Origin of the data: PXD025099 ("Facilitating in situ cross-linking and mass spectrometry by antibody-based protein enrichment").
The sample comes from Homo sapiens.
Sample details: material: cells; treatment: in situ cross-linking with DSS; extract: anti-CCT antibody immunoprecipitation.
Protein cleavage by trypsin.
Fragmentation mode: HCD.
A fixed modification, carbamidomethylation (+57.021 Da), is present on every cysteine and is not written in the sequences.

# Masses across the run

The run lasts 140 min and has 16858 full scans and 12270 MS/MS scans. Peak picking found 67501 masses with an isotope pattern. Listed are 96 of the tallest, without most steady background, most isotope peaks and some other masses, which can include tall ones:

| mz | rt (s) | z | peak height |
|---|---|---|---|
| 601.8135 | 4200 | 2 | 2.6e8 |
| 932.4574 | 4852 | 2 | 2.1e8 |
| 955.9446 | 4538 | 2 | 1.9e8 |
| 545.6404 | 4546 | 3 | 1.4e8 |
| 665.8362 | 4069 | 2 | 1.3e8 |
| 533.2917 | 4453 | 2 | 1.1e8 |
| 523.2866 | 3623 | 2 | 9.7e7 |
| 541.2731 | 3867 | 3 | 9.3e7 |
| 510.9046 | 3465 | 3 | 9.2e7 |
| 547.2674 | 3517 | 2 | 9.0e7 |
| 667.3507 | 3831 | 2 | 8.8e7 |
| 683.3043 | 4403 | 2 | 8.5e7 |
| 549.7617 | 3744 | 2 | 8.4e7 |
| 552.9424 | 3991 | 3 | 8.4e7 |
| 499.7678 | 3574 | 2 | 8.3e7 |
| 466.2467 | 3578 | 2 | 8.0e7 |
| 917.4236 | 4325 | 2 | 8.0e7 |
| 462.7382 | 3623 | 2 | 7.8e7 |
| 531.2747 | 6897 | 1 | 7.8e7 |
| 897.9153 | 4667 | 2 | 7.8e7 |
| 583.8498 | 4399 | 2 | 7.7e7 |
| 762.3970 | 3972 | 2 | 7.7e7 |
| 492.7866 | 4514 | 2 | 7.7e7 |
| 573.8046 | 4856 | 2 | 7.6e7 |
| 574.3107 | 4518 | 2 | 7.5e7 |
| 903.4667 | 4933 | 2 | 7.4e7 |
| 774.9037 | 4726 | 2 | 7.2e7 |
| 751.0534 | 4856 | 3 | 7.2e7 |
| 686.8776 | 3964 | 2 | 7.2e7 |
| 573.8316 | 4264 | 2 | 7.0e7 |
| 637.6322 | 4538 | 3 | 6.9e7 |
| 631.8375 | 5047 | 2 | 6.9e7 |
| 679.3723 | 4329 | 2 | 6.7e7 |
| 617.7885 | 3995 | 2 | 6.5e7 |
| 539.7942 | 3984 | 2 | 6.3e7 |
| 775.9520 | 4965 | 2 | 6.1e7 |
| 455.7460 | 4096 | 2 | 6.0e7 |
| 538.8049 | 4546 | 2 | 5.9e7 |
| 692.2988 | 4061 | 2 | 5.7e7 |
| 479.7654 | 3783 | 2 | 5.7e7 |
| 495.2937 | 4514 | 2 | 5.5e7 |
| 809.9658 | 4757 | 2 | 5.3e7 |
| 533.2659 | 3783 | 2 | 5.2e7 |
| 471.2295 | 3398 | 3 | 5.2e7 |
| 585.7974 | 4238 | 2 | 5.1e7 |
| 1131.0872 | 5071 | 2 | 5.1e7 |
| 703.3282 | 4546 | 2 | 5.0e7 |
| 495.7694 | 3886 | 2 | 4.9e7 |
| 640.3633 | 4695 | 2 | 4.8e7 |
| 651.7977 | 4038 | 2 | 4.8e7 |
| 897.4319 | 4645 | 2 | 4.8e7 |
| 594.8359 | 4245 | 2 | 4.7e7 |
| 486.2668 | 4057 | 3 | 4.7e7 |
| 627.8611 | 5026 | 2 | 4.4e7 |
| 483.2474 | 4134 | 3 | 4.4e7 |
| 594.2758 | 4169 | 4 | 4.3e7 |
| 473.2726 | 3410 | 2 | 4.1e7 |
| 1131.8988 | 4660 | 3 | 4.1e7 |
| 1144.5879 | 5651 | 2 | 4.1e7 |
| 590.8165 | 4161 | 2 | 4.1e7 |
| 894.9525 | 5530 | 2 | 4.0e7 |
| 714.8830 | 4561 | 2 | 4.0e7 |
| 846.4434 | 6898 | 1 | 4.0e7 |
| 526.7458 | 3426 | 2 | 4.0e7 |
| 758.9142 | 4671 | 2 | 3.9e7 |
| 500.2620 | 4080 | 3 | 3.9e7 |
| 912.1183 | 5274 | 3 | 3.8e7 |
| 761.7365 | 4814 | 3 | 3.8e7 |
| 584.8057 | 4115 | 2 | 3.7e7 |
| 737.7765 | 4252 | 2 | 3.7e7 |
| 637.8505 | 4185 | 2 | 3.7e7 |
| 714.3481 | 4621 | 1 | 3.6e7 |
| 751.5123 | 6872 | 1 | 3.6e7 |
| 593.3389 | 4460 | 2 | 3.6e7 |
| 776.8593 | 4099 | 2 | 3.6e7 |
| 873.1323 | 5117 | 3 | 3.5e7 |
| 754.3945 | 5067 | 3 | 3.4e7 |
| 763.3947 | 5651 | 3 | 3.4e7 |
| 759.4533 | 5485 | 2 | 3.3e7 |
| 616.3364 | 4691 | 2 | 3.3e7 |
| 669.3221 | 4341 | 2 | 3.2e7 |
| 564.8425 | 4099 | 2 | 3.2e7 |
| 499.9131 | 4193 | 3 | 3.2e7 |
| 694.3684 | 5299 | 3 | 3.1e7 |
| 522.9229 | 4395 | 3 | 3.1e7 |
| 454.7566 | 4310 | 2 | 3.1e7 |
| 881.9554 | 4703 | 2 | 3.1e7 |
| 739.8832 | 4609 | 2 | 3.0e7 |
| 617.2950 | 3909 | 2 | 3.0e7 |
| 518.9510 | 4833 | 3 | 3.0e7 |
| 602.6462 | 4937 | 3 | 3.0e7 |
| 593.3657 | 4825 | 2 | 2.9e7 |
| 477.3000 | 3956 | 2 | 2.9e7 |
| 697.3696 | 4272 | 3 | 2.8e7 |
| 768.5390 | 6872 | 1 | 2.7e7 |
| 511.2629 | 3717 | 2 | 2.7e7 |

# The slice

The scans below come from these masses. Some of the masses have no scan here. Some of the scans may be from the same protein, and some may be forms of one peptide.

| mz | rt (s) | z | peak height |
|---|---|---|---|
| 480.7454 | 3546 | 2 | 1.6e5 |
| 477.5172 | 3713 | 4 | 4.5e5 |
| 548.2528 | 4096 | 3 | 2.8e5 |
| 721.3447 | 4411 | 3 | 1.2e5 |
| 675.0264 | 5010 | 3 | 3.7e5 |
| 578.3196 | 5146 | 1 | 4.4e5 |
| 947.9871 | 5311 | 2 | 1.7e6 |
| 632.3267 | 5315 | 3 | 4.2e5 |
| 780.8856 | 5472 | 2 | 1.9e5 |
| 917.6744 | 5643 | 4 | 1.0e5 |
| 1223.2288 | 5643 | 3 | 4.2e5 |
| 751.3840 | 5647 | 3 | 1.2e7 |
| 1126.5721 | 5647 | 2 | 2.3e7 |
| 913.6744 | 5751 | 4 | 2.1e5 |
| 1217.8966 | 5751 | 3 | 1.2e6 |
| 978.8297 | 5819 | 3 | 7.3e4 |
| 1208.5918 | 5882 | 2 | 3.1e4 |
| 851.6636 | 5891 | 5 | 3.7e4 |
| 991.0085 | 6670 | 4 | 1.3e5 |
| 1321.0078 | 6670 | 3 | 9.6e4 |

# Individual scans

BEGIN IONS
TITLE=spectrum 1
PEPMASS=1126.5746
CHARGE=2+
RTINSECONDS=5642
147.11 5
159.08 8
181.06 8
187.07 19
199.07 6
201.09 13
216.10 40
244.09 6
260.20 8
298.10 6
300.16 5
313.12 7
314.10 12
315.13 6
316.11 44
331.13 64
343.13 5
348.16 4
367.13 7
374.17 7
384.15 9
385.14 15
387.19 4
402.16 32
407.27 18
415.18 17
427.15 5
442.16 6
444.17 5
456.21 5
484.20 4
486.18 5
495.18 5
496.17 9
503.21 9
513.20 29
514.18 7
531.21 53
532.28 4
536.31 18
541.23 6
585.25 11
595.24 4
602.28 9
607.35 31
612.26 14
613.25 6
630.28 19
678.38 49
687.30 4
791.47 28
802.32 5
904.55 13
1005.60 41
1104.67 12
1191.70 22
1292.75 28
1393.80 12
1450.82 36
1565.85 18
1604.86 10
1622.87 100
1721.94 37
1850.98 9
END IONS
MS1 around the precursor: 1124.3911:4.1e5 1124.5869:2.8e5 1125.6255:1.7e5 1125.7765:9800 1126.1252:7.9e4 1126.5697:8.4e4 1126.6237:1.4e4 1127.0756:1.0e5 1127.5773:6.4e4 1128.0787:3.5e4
Explained peaks: 147.11: y1 +K, 260.20: y2 +L, 407.27: y3 +F, 536.31: y4 +E, 607.35: y5 +A, 678.38: y6 +A, 791.47: y7 +L, 904.55: y8 +L, 1005.60: y9 +T, 1104.67: y10 +V, 1191.70: y11 +S, 1292.75: y12 +T, 1393.80: y13 +T, 1450.82: y14 +G, 1565.85: y15 +D, 1622.87: y16 +G, 1721.94: y17 +V, 1850.98: y18 +E, 216.10: b2 +SQ, 331.13: b3 +D, 402.16: b4 +A, 531.21: b5 +E, 630.28: b6 +V, 687.30: b7 +G, 802.32: b8 +D, 1604.86: y16-H2O, 199.07: b2-NH3, 313.12: b3-H2O, 314.10: b3-NH3, 384.15: b4-H2O, 385.14: b4-NH3, 513.20: b5-H2O, 514.18: b5-NH3, 612.26: b6-H2O, 613.25: b6-NH3, 374.17: a4, 503.21: a5, 602.28: a6, 159.08: GT internal, 187.07: DA internal, 201.09: AE internal, 244.09: QD internal, 298.10: DAE-H2O internal, 300.16: AEV internal, 315.13: QDA internal, 316.11: DAE internal, 348.16: AEF internal, 415.18: DAEV internal, 444.17: QDAE internal
Peptide call: SQDAEVGDGTTSVTLLAAEFLK
Estimated confidence: almost certain, 99%

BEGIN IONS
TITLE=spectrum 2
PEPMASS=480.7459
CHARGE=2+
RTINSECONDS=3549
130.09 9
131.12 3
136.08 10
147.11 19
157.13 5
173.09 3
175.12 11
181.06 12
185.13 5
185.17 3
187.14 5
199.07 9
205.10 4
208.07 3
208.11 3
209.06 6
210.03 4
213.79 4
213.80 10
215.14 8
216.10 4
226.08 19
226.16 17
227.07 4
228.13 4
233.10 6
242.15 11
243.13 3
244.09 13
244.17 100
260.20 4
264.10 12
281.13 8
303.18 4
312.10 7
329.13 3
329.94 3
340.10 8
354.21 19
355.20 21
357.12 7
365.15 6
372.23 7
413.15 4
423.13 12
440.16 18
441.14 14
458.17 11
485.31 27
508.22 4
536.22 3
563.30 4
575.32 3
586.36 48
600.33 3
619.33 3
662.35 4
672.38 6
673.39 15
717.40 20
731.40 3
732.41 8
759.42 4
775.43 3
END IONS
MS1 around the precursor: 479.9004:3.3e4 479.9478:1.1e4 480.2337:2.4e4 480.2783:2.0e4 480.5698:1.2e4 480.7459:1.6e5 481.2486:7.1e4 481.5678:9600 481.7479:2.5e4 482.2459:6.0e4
Explained peaks: 147.11: y1 +K, 244.17: y2 +P, 372.23: y3 +Q, 485.31: y4 +L, 586.36: y5 +T, 717.40: y6 +M, 244.09: b2 +EN, 130.09: y1-NH3, 226.16: y2-H2O, 354.21: y3-H2O, 355.20: y3-NH3, 226.08: b2-H2O, 227.07: b2-NH3, 357.12: b3-H2O, 458.17: b4-H2O, 216.10: a2, 187.14: TL-CO internal, 205.10: MT-CO internal, 215.14: TL internal, 233.10: MT internal, 242.15: LQ internal
Peptide call: ENMTLQPK
Estimated confidence: almost certain, 99%

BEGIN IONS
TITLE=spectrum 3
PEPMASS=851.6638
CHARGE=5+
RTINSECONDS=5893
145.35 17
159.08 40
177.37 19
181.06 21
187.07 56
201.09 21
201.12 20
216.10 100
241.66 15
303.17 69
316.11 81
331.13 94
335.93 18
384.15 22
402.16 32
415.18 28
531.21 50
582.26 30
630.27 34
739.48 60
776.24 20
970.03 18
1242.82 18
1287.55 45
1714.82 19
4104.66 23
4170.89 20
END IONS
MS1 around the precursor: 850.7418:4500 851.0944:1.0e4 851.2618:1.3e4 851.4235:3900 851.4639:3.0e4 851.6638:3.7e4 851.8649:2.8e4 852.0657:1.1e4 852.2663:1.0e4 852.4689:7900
Explained peaks: 739.48: y6, 216.10: b2 +SQ, 331.13: b3 +D, 402.16: b4 +A, 531.21: b5 +E, 630.27: b6 +V, 384.15: b4-H2O, 316.11: DAE internal, 415.18: DAEV internal
Peptide call: SQDAEVGDGTTSVTLLAAEFLKQVKPYVEEGLHPQIIIR via the M+2 peak
Estimated confidence: about even, 60%

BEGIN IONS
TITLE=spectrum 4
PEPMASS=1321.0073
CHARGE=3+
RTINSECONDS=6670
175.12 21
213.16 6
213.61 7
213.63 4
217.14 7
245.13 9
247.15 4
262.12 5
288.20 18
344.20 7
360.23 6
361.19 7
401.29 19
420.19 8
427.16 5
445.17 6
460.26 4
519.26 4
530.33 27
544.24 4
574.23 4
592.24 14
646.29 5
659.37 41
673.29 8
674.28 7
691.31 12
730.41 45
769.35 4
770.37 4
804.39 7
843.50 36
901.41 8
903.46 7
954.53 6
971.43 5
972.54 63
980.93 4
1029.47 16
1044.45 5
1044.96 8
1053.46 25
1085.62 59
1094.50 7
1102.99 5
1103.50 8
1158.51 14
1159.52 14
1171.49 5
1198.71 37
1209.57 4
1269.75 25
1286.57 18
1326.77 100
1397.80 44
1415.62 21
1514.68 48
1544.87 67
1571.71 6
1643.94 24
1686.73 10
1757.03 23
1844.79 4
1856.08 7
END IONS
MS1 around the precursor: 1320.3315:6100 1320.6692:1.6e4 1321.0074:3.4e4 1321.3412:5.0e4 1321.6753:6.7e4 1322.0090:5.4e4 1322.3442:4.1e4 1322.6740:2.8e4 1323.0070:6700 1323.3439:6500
Explained peaks: 175.12: y1 +R, 288.20: y2 +L, 401.29: y3 +L, 530.33: y4 +E, 659.37: y5 +E, 730.41: y6 +A, 843.50: y7 +L, 972.54: y8 +E, 1085.62: y9 +L, 1198.71: y10 +L, 1269.75: y11 +A, 1326.77: y12 +G, 1397.80: y13 +A, 1544.87: y14 +F, 1643.94: y15 +V, 1757.03: y16 +L, 1856.08: y17 +V, 245.13: b2 +MI, 344.20: b3 +V, 770.37: b7, 901.41: b8 +M, 1029.47: b9 +Q, 1158.51: b10 +E, 1286.57: b11 +Q, 1415.62: b12 +E, 1514.68: b13 +V, 1571.71: b14 +G, 1686.73: b15 +D, 1844.79: b17 +GT, 1053.46: b19++ +NF, 1102.99: b20++ +V, 954.53: y8-H2O, 1044.45: b19-H2O++, 217.14: a2, 213.16: IV internal, 247.15: FV internal, 262.12: NF internal, 360.23: FVL internal, 361.19: NFV internal, 420.19: GTNF internal, 1044.96: b19-H2O++ isotope, 1103.50: b20++ isotope, 1159.52: b10 isotope
Peptide call: MIVMASHMQEQEVGDGTNFVLVFAGALLELAEELLR
Estimated confidence: almost certain, 99%

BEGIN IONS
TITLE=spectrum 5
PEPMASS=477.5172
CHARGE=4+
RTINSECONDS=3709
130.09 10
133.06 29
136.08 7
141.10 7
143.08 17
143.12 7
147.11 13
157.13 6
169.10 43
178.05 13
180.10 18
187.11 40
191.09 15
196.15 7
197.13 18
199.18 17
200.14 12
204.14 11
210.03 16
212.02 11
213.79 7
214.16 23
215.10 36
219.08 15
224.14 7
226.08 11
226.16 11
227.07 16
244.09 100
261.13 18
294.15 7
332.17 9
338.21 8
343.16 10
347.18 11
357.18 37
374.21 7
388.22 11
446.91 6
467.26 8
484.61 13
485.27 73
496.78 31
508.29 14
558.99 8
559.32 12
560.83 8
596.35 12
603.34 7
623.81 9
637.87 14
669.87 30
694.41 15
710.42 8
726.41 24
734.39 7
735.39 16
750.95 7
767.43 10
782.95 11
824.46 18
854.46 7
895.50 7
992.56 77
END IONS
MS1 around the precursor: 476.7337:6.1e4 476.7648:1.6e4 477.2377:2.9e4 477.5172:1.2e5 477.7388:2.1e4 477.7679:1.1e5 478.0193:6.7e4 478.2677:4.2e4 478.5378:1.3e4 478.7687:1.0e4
Explained peaks: 147.11: y1 +K, 204.14: y2 +G, 388.22: y4 +PS, 485.27: y5 +P, 710.42: y7 +PK, 824.46: y9 +GG, 895.50: y10 +A, 992.56: y11 +P, 496.78: y11++, 560.83: y12++ +K, 596.35: y13++ +A, 669.87: y14++ +M(ox), 446.91: y14+++, 726.41: y15++ +I, 484.61: y15+++, 782.95: y16++ +I, 603.34: y18+++ +DQ, 215.10: b2 +VD, 343.16: b3 +Q, 130.09: y1-NH3, 467.26: y5-H2O, 637.87: y14-CH4SO++, 694.41: y15-CH4SO++, 750.95: y16-CH4SO++, 187.11: a2, 141.10: PA-CO internal, 169.10: PA internal, 191.09: M(ox)A-CO internal, 200.14: AK internal, 219.08: M(ox)A internal, 226.16: KP internal, 244.09: DQ internal, 261.13: IM(ox) internal, 332.17: IM(ox)A internal, 347.18: M(ox)AK internal, 357.18: DQI internal, 374.21: IIM(ox) internal, 508.29: PAGGPK internal
Peptide call: VDQIIM(ox)AKPAGGPKPPSGK
Estimated confidence: almost certain, 99%

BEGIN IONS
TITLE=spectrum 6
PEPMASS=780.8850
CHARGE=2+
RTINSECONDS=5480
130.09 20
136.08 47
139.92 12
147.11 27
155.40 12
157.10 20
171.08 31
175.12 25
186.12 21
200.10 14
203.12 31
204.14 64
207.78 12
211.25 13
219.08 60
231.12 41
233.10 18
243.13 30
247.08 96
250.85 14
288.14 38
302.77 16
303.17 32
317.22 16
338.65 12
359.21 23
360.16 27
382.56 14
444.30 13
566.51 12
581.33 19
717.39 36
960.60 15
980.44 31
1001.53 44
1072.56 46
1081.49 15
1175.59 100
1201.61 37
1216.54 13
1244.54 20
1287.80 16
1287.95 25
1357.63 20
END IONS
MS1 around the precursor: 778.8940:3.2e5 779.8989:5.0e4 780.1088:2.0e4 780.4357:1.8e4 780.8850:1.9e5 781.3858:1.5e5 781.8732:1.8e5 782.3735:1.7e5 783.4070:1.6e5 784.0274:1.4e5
Explained peaks: 147.11: y1 +K, 204.14: y2 +G, 317.22: y3 +L, 581.33: y5 +TY, 1001.53: y9, 1072.56: y10 +A, 1201.61: y11 +E, 247.08: b2 +DM, 360.16: b3 +L, 980.44: b9, 1081.49: b10 +T, 1244.54: b11 +Y, 1357.63: b12 +L, 130.09: y1-NH3, 186.12: y2-H2O, 219.08: a2, 243.13: LE internal, 136.08: Imm-Y
Peptide call: DMLEAGILDTYLGK and a sodium ion in place of a proton (+21.982 Da), position not fixed by the fragments
Estimated confidence: highly likely, 90%

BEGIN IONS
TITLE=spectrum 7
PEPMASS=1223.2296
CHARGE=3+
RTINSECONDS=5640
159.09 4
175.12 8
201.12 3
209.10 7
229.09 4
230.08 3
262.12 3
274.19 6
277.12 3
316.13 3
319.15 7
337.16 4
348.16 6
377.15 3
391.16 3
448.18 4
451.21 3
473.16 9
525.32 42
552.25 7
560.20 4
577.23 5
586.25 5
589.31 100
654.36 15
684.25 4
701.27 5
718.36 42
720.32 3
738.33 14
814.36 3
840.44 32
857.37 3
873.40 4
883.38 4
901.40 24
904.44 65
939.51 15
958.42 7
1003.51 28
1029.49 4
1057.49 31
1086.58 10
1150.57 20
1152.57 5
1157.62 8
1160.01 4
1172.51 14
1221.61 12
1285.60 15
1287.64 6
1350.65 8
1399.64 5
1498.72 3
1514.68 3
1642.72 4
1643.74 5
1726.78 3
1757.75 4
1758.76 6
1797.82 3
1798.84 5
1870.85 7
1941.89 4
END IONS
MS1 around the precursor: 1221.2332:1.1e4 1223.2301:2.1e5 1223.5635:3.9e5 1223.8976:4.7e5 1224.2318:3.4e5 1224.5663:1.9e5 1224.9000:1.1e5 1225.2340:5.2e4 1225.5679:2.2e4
Explained peaks: 175.12: y1 +R, 274.19: y2 +V, 589.31: y5 +PAM(ox), 718.36: y6 +E, 904.44: y7 +W, 1003.51: y8 +V, 1150.57: y9 +F, 1221.61: y10 +A, 1350.65: y11 +E, 1797.82: y15, 209.10: b2 +HA, 337.16: b3 +Q, 451.21: b5 +GG, 552.25: b6 +T, 738.33: b7 +W, 901.40: b8 +Y, 958.42: b9 +G, 1057.49: b10 +V, 1172.51: b11 +D, 1285.60: b12 +I, 1399.64: b13 +N, 1642.72: b15 +NE, 1757.75: b16 +D, 1870.85: b17 +I, 1941.89: b18 +A, 525.32: y5-CH4SO, 654.36: y6-CH4SO, 840.44: y7-CH4SO, 939.51: y8-CH4SO, 1086.58: y9-CH4SO, 1157.62: y10-CH4SO, 319.15: b3-H2O, 720.32: b7-H2O, 883.38: b8-H2O, 873.40: a8, 1029.49: a10, 229.09: NN internal, 230.08: DN internal, 262.12: NF internal, 277.12: FE internal, 316.13: WE internal, 348.16: FEA internal, 377.15: DNF internal, 391.16: NFE internal, 448.18: ADNF internal, 473.16: NNED internal, 159.09: Imm-W, 1643.74: b15 isotope, 1758.76: b16 isotope, 1798.84: y15 isotope
Peptide call: HAQGGTWYGVDINNEDIADNFEAFVWEPAM(ox)VR
Estimated confidence: almost certain, 99%

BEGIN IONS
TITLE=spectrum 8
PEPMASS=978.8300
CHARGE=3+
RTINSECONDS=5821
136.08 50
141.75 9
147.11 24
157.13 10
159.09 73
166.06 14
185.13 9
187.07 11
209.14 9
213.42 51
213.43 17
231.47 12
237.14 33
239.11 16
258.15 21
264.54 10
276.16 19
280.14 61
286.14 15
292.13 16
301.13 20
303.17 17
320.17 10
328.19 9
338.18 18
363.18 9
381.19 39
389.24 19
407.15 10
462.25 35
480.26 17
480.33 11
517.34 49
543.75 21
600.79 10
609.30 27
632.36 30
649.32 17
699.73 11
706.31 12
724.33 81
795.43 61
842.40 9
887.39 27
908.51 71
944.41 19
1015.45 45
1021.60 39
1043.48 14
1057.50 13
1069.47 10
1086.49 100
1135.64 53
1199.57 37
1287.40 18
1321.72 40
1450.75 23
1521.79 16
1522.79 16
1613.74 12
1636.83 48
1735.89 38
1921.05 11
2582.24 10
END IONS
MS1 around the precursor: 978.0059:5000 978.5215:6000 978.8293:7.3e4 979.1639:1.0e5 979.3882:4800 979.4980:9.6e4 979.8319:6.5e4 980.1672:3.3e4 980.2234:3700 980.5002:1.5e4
Explained peaks: 147.11: y1 +K, 276.16: y2 +E, 389.24: y3 +L, 517.34: y4 +K, 632.36: y5 +D, 795.43: y6 +Y, 908.51: y7 +L, 1021.60: y8 +I, 1135.64: y9 +N, 1321.72: y10 +W, 1450.75: y11 +E, 1521.79: y12 +A, 1636.83: y13 +D, 1735.89: y14 +V, 280.14: b2 +(carb)-VH, 381.19: b3 +T, 480.26: b4 +V, 609.30: b5 +E, 724.33: b6 +D, 887.39: b7 +Y, 1015.45: b8 +Q, 1086.49: b9 +A, 543.75: b9++, 1199.57: b10 +I, 1613.74: b14, 258.15: y2-H2O, 363.18: b3-H2O, 462.25: b4-H2O, 706.31: b6-H2O, 1069.47: b9-NH3, 157.13: AI-CO internal, 185.13: AI internal, 187.07: DA internal, 239.11: HT internal, 286.14: VDA internal, 292.13: YQ internal, 301.13: WN internal, 320.17: HTV-H2O internal, 328.19: IVD internal, 338.18: HTV internal, 407.15: DYQ internal, 136.08: Imm-Y, 159.09: Imm-W, 1522.79: y12 isotope
Peptide call: (carb)-VHTVEDYQAIVDAEWNILYDKLEK
Estimated confidence: highly likely, 90%

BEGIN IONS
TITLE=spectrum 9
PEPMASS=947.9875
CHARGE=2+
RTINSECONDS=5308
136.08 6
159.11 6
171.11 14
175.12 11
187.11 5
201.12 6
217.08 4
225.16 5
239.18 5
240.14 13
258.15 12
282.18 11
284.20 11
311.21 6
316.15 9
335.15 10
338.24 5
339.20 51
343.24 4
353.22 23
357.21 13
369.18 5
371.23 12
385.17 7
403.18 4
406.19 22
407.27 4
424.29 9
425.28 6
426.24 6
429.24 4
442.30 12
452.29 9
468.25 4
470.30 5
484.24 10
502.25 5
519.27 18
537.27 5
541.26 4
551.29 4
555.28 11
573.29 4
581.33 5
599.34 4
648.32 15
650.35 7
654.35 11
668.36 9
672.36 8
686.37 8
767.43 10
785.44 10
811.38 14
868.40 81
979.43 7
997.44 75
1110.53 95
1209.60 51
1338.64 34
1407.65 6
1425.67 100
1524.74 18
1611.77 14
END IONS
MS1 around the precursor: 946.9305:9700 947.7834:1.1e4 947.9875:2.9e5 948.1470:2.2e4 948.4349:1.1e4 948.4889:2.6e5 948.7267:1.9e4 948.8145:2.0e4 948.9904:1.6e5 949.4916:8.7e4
Explained peaks: 175.12: y1 +R, 335.15: y2 +C, 406.19: y3 +A, 519.27: y4 +I, 648.32: y5 +E, 811.38: y6 +Y, 868.40: y7 +G, 997.44: y8 +E, 1110.53: y9 +I, 1209.60: y10 +V, 1338.64: y11 +E, 1425.67: y12 +S, 1524.74: y13 +V, 1611.77: y14 +S, 171.11: b2 +IG, 284.20: b3 +L, 371.23: b4 +S, 470.30: b5 +V, 686.37: b7 +SE, 785.44: b8 +V, 502.25: y4-NH3, 979.43: y8-H2O, 1407.65: y12-H2O, 353.22: b4-H2O, 452.29: b5-H2O, 668.36: b7-H2O, 767.43: b8-H2O, 343.24: a4, 442.30: a5, 159.11: SV-CO internal, 187.11: SV internal, 201.12: LS internal, 217.08: SE internal, 240.14: GLS-H2O internal, 258.15: GLS internal, 316.15: VSE internal, 357.21: GLSV internal, 403.18: SVSE internal, 429.24: SEVI internal, 136.08: Imm-Y
Peptide call: IGLSVSEVIEGYEIACR
Estimated confidence: almost certain, 99%

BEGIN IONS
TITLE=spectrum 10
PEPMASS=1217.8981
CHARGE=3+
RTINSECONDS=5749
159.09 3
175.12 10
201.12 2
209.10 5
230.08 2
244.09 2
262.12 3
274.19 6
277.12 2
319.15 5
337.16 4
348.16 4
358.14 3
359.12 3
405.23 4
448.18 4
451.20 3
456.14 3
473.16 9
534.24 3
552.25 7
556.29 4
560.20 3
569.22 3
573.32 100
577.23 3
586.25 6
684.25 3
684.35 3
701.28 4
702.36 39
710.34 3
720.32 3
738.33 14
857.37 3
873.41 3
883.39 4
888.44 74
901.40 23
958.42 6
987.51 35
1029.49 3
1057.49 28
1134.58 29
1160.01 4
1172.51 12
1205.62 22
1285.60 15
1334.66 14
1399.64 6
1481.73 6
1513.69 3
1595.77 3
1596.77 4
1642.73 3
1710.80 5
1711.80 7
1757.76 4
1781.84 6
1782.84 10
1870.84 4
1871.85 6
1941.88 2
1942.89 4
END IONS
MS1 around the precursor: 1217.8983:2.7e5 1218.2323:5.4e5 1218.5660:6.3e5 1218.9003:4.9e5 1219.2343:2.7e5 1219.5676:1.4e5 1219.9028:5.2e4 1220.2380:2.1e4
Relative to scan 7, the neutral mass is about 15.99 Da lighter. Recurring here: scan 7's b12, b13, b15, b16, b17, b18, y1 and y2. Moved by the same mass: that scan's y5 to 573.32, y6 to 702.36, y7 to 888.44, y8 to 987.51, y9 to 1134.58.
Explained peaks: 175.12: y1 +R, 274.19: y2 +V, 405.23: y3 +M, 573.32: y5 +PA, 702.36: y6 +E, 888.44: y7 +W, 987.51: y8 +V, 1134.58: y9 +F, 1205.62: y10 +A, 1334.66: y11 +E, 1481.73: y12 +F, 1595.77: y13 +N, 1710.80: y14 +D, 1781.84: y15 +A, 209.10: b2 +HA, 337.16: b3 +Q, 451.20: b5 +GG, 552.25: b6 +T, 738.33: b7 +W, 901.40: b8 +Y, 958.42: b9 +G, 1057.49: b10 +V, 1172.51: b11 +D, 1285.60: b12 +I, 1399.64: b13 +N, 1513.69: b14 +N, 1642.73: b15 +E, 1757.76: b16 +D, 1870.84: b17 +I, 1941.88: b18 +A, 556.29: y5-NH3, 684.35: y6-H2O, 319.15: b3-H2O, 534.24: b6-H2O, 720.32: b7-H2O, 883.39: b8-H2O, 710.34: a7, 873.41: a8, 1029.49: a10, 230.08: DN internal, 244.09: NE internal, 262.12: NF internal, 277.12: FE internal, 348.16: FEA internal, 358.14: NNE internal, 359.12: NED internal, 448.18: ADNF internal, 473.16: NNED internal, 159.09: Imm-W, 1596.77: y13 isotope, 1711.80: y14 isotope, 1782.84: y15 isotope, 1871.85: b17 isotope, 1942.89: b18 isotope
Peptide call: HAQGGTWYGVDINNEDIADNFEAFVWEPAMVR
Estimated confidence: almost certain, 99%

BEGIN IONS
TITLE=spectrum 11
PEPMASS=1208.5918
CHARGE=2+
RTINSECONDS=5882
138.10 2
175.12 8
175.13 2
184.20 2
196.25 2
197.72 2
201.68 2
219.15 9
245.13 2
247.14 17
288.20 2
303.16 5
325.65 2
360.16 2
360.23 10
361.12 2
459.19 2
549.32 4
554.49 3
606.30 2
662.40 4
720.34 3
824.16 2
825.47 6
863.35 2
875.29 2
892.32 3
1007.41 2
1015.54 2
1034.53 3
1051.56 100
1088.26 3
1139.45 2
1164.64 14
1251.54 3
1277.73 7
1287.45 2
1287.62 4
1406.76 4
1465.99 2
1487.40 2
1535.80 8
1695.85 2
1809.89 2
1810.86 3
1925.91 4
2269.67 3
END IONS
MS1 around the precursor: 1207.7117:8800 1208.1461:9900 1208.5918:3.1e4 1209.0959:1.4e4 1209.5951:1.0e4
Explained peaks: 175.12: y1 +R, 288.20: y2 +I, 549.32: y4 +NF, 662.40: y5 +L, 825.47: y6 +Y, 1051.56: y8 +PE, 1164.64: y9 +I, 1277.73: y10 +L, 1406.76: y11 +E, 1535.80: y12 +E, 1695.85: y13 +C, 1809.89: y14 +N, 247.14: b2 +VF, 360.23: b3 +I, 606.30: b5 +MD, 720.34: b6 +N, 1251.54: b10, 1034.53: y8-NH3, 863.35: b7-NH3, 219.15: a2, 245.13: IM internal, 360.16: IMD internal, 361.12: MDN internal
Peptide call: VFIMDNCEELIPEYLNFIR via the M+1 peak
Estimated confidence: highly likely, 90%

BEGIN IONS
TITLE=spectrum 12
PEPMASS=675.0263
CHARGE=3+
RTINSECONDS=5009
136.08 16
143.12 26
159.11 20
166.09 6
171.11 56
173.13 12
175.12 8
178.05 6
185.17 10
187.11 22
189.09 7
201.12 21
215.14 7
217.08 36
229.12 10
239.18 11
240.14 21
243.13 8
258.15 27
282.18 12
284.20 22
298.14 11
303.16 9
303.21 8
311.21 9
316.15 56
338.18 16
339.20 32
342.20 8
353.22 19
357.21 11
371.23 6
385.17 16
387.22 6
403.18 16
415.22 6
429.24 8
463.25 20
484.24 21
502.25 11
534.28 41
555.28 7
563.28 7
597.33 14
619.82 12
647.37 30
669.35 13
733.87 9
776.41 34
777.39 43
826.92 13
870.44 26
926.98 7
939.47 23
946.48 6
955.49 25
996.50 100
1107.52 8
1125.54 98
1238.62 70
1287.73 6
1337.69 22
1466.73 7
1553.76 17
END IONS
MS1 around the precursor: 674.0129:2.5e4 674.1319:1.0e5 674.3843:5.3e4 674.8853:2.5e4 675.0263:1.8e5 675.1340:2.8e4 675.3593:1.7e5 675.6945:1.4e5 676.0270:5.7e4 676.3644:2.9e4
Against scan 9, the neutral mass is about 128.10 Da heavier. The peaks in common include that scan's b2, b3 and b4. Shifted by that mass: that scan's y1 to 303.21 (y2 here), y2 to 463.25 (y3 here), y3 to 534.28 (y4 here), y4 to 647.37 (y5 here), y5 to 776.41 (y6 here).
Explained peaks: 303.21: y2 +RK, 463.25: y3 +C, 534.28: y4 +A, 647.37: y5 +I, 776.41: y6 +E, 939.47: y7 +Y, 996.50: y8 +G, 1125.54: y9 +E, 563.28: y9++, 1238.62: y10 +I, 619.82: y10++, 1337.69: y11 +V, 669.35: y11++, 1466.73: y12 +E, 733.87: y12++, 1553.76: y13 +S, 777.39: y13++, 826.92: y14++ +V, 870.44: y15++ +S, 926.98: y16++ +L, 955.49: y17++ +G, 171.11: b2 +IG, 284.20: b3 +L, 371.23: b4 +S, 1107.52: y9-H2O, 946.48: y17-H2O++, 353.22: b4-H2O, 143.12: a2, 159.11: SV-CO internal, 173.13: LS-CO internal, 187.11: SV internal, 189.09: SE-CO internal, 201.12: LS internal, 215.14: IE-CO internal, 217.08: SE internal, 229.12: EV internal, 240.14: GLS-H2O internal, 243.13: IE internal, 258.15: GLS internal, 298.14: VSE-H2O internal, 316.15: VSE internal, 342.20: EVI internal, 357.21: GLSV internal, 387.22: LSVS internal, 403.18: SVSE internal, 415.22: VSEV internal, 429.24: SEVI internal, 136.08: Imm-Y
Peptide call: IGLSVSEVIEGYEIACRK
Estimated confidence: almost certain, 99%

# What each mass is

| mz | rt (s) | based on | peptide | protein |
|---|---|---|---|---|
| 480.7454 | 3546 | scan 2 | ENMTLQPK | TOP2A (or a close relative) |
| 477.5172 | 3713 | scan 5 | VDQIIM(ox)AKPAGGPKPPSGK | CCT8 |
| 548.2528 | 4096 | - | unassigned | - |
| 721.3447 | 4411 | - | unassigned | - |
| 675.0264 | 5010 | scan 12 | IGLSVSEVIEGYEIACRK | CCT8 |
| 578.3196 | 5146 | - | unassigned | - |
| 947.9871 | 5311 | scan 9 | IGLSVSEVIEGYEIACR | CCT8 |
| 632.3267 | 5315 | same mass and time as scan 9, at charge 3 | IGLSVSEVIEGYEIACR | CCT8 |
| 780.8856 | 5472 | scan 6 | DMLEAGILDTYLGK, carrying a sodium ion in place of a proton (+21.982 Da) at an undetermined site | CCT8 |
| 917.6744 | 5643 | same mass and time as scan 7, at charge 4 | HAQGGTWYGVDINNEDIADNFEAFVWEPAM(ox)VR | CCT7 |
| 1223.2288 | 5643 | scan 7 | HAQGGTWYGVDINNEDIADNFEAFVWEPAM(ox)VR | CCT7 |
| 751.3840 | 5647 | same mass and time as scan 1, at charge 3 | SQDAEVGDGTTSVTLLAAEFLK | CCT7 |
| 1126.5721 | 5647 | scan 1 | SQDAEVGDGTTSVTLLAAEFLK | CCT7 |
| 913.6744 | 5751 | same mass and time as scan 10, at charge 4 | HAQGGTWYGVDINNEDIADNFEAFVWEPAMVR | CCT7 |
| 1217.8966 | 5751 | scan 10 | HAQGGTWYGVDINNEDIADNFEAFVWEPAMVR | CCT7 |
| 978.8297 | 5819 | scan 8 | (carb)-VHTVEDYQAIVDAEWNILYDKLEK | CCT7 |
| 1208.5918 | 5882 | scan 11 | VFIMDNCEELIPEYLNFIR via the M+1 peak | HSP90AA1 |
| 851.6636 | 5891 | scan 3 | SQDAEVGDGTTSVTLLAAEFLKQVKPYVEEGLHPQIIIR via the M+2 peak (uncertain) | CCT7, if the peptide is right |
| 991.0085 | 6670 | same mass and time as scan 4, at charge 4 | MIVMASHMQEQEVGDGTNFVLVFAGALLELAEELLR | CCT8 |
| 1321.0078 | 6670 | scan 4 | MIVMASHMQEQEVGDGTNFVLVFAGALLELAEELLR | CCT8 |

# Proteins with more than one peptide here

- Scans 1, 7, 8 and 10: 3 peptides of T-complex protein 1 subunit eta (CCT7, Q99832). These scans cover residues 85-106, 257-280 and 468-499 of its 543 residues. Scan 3 may belong here too.
- Scans 4, 5, 6, 9 and 12: 5 peptides of T-complex protein 1 subunit theta (CCT8, P50990). These scans cover residues 85-138, 491-504 and 521-539 of its 548 residues.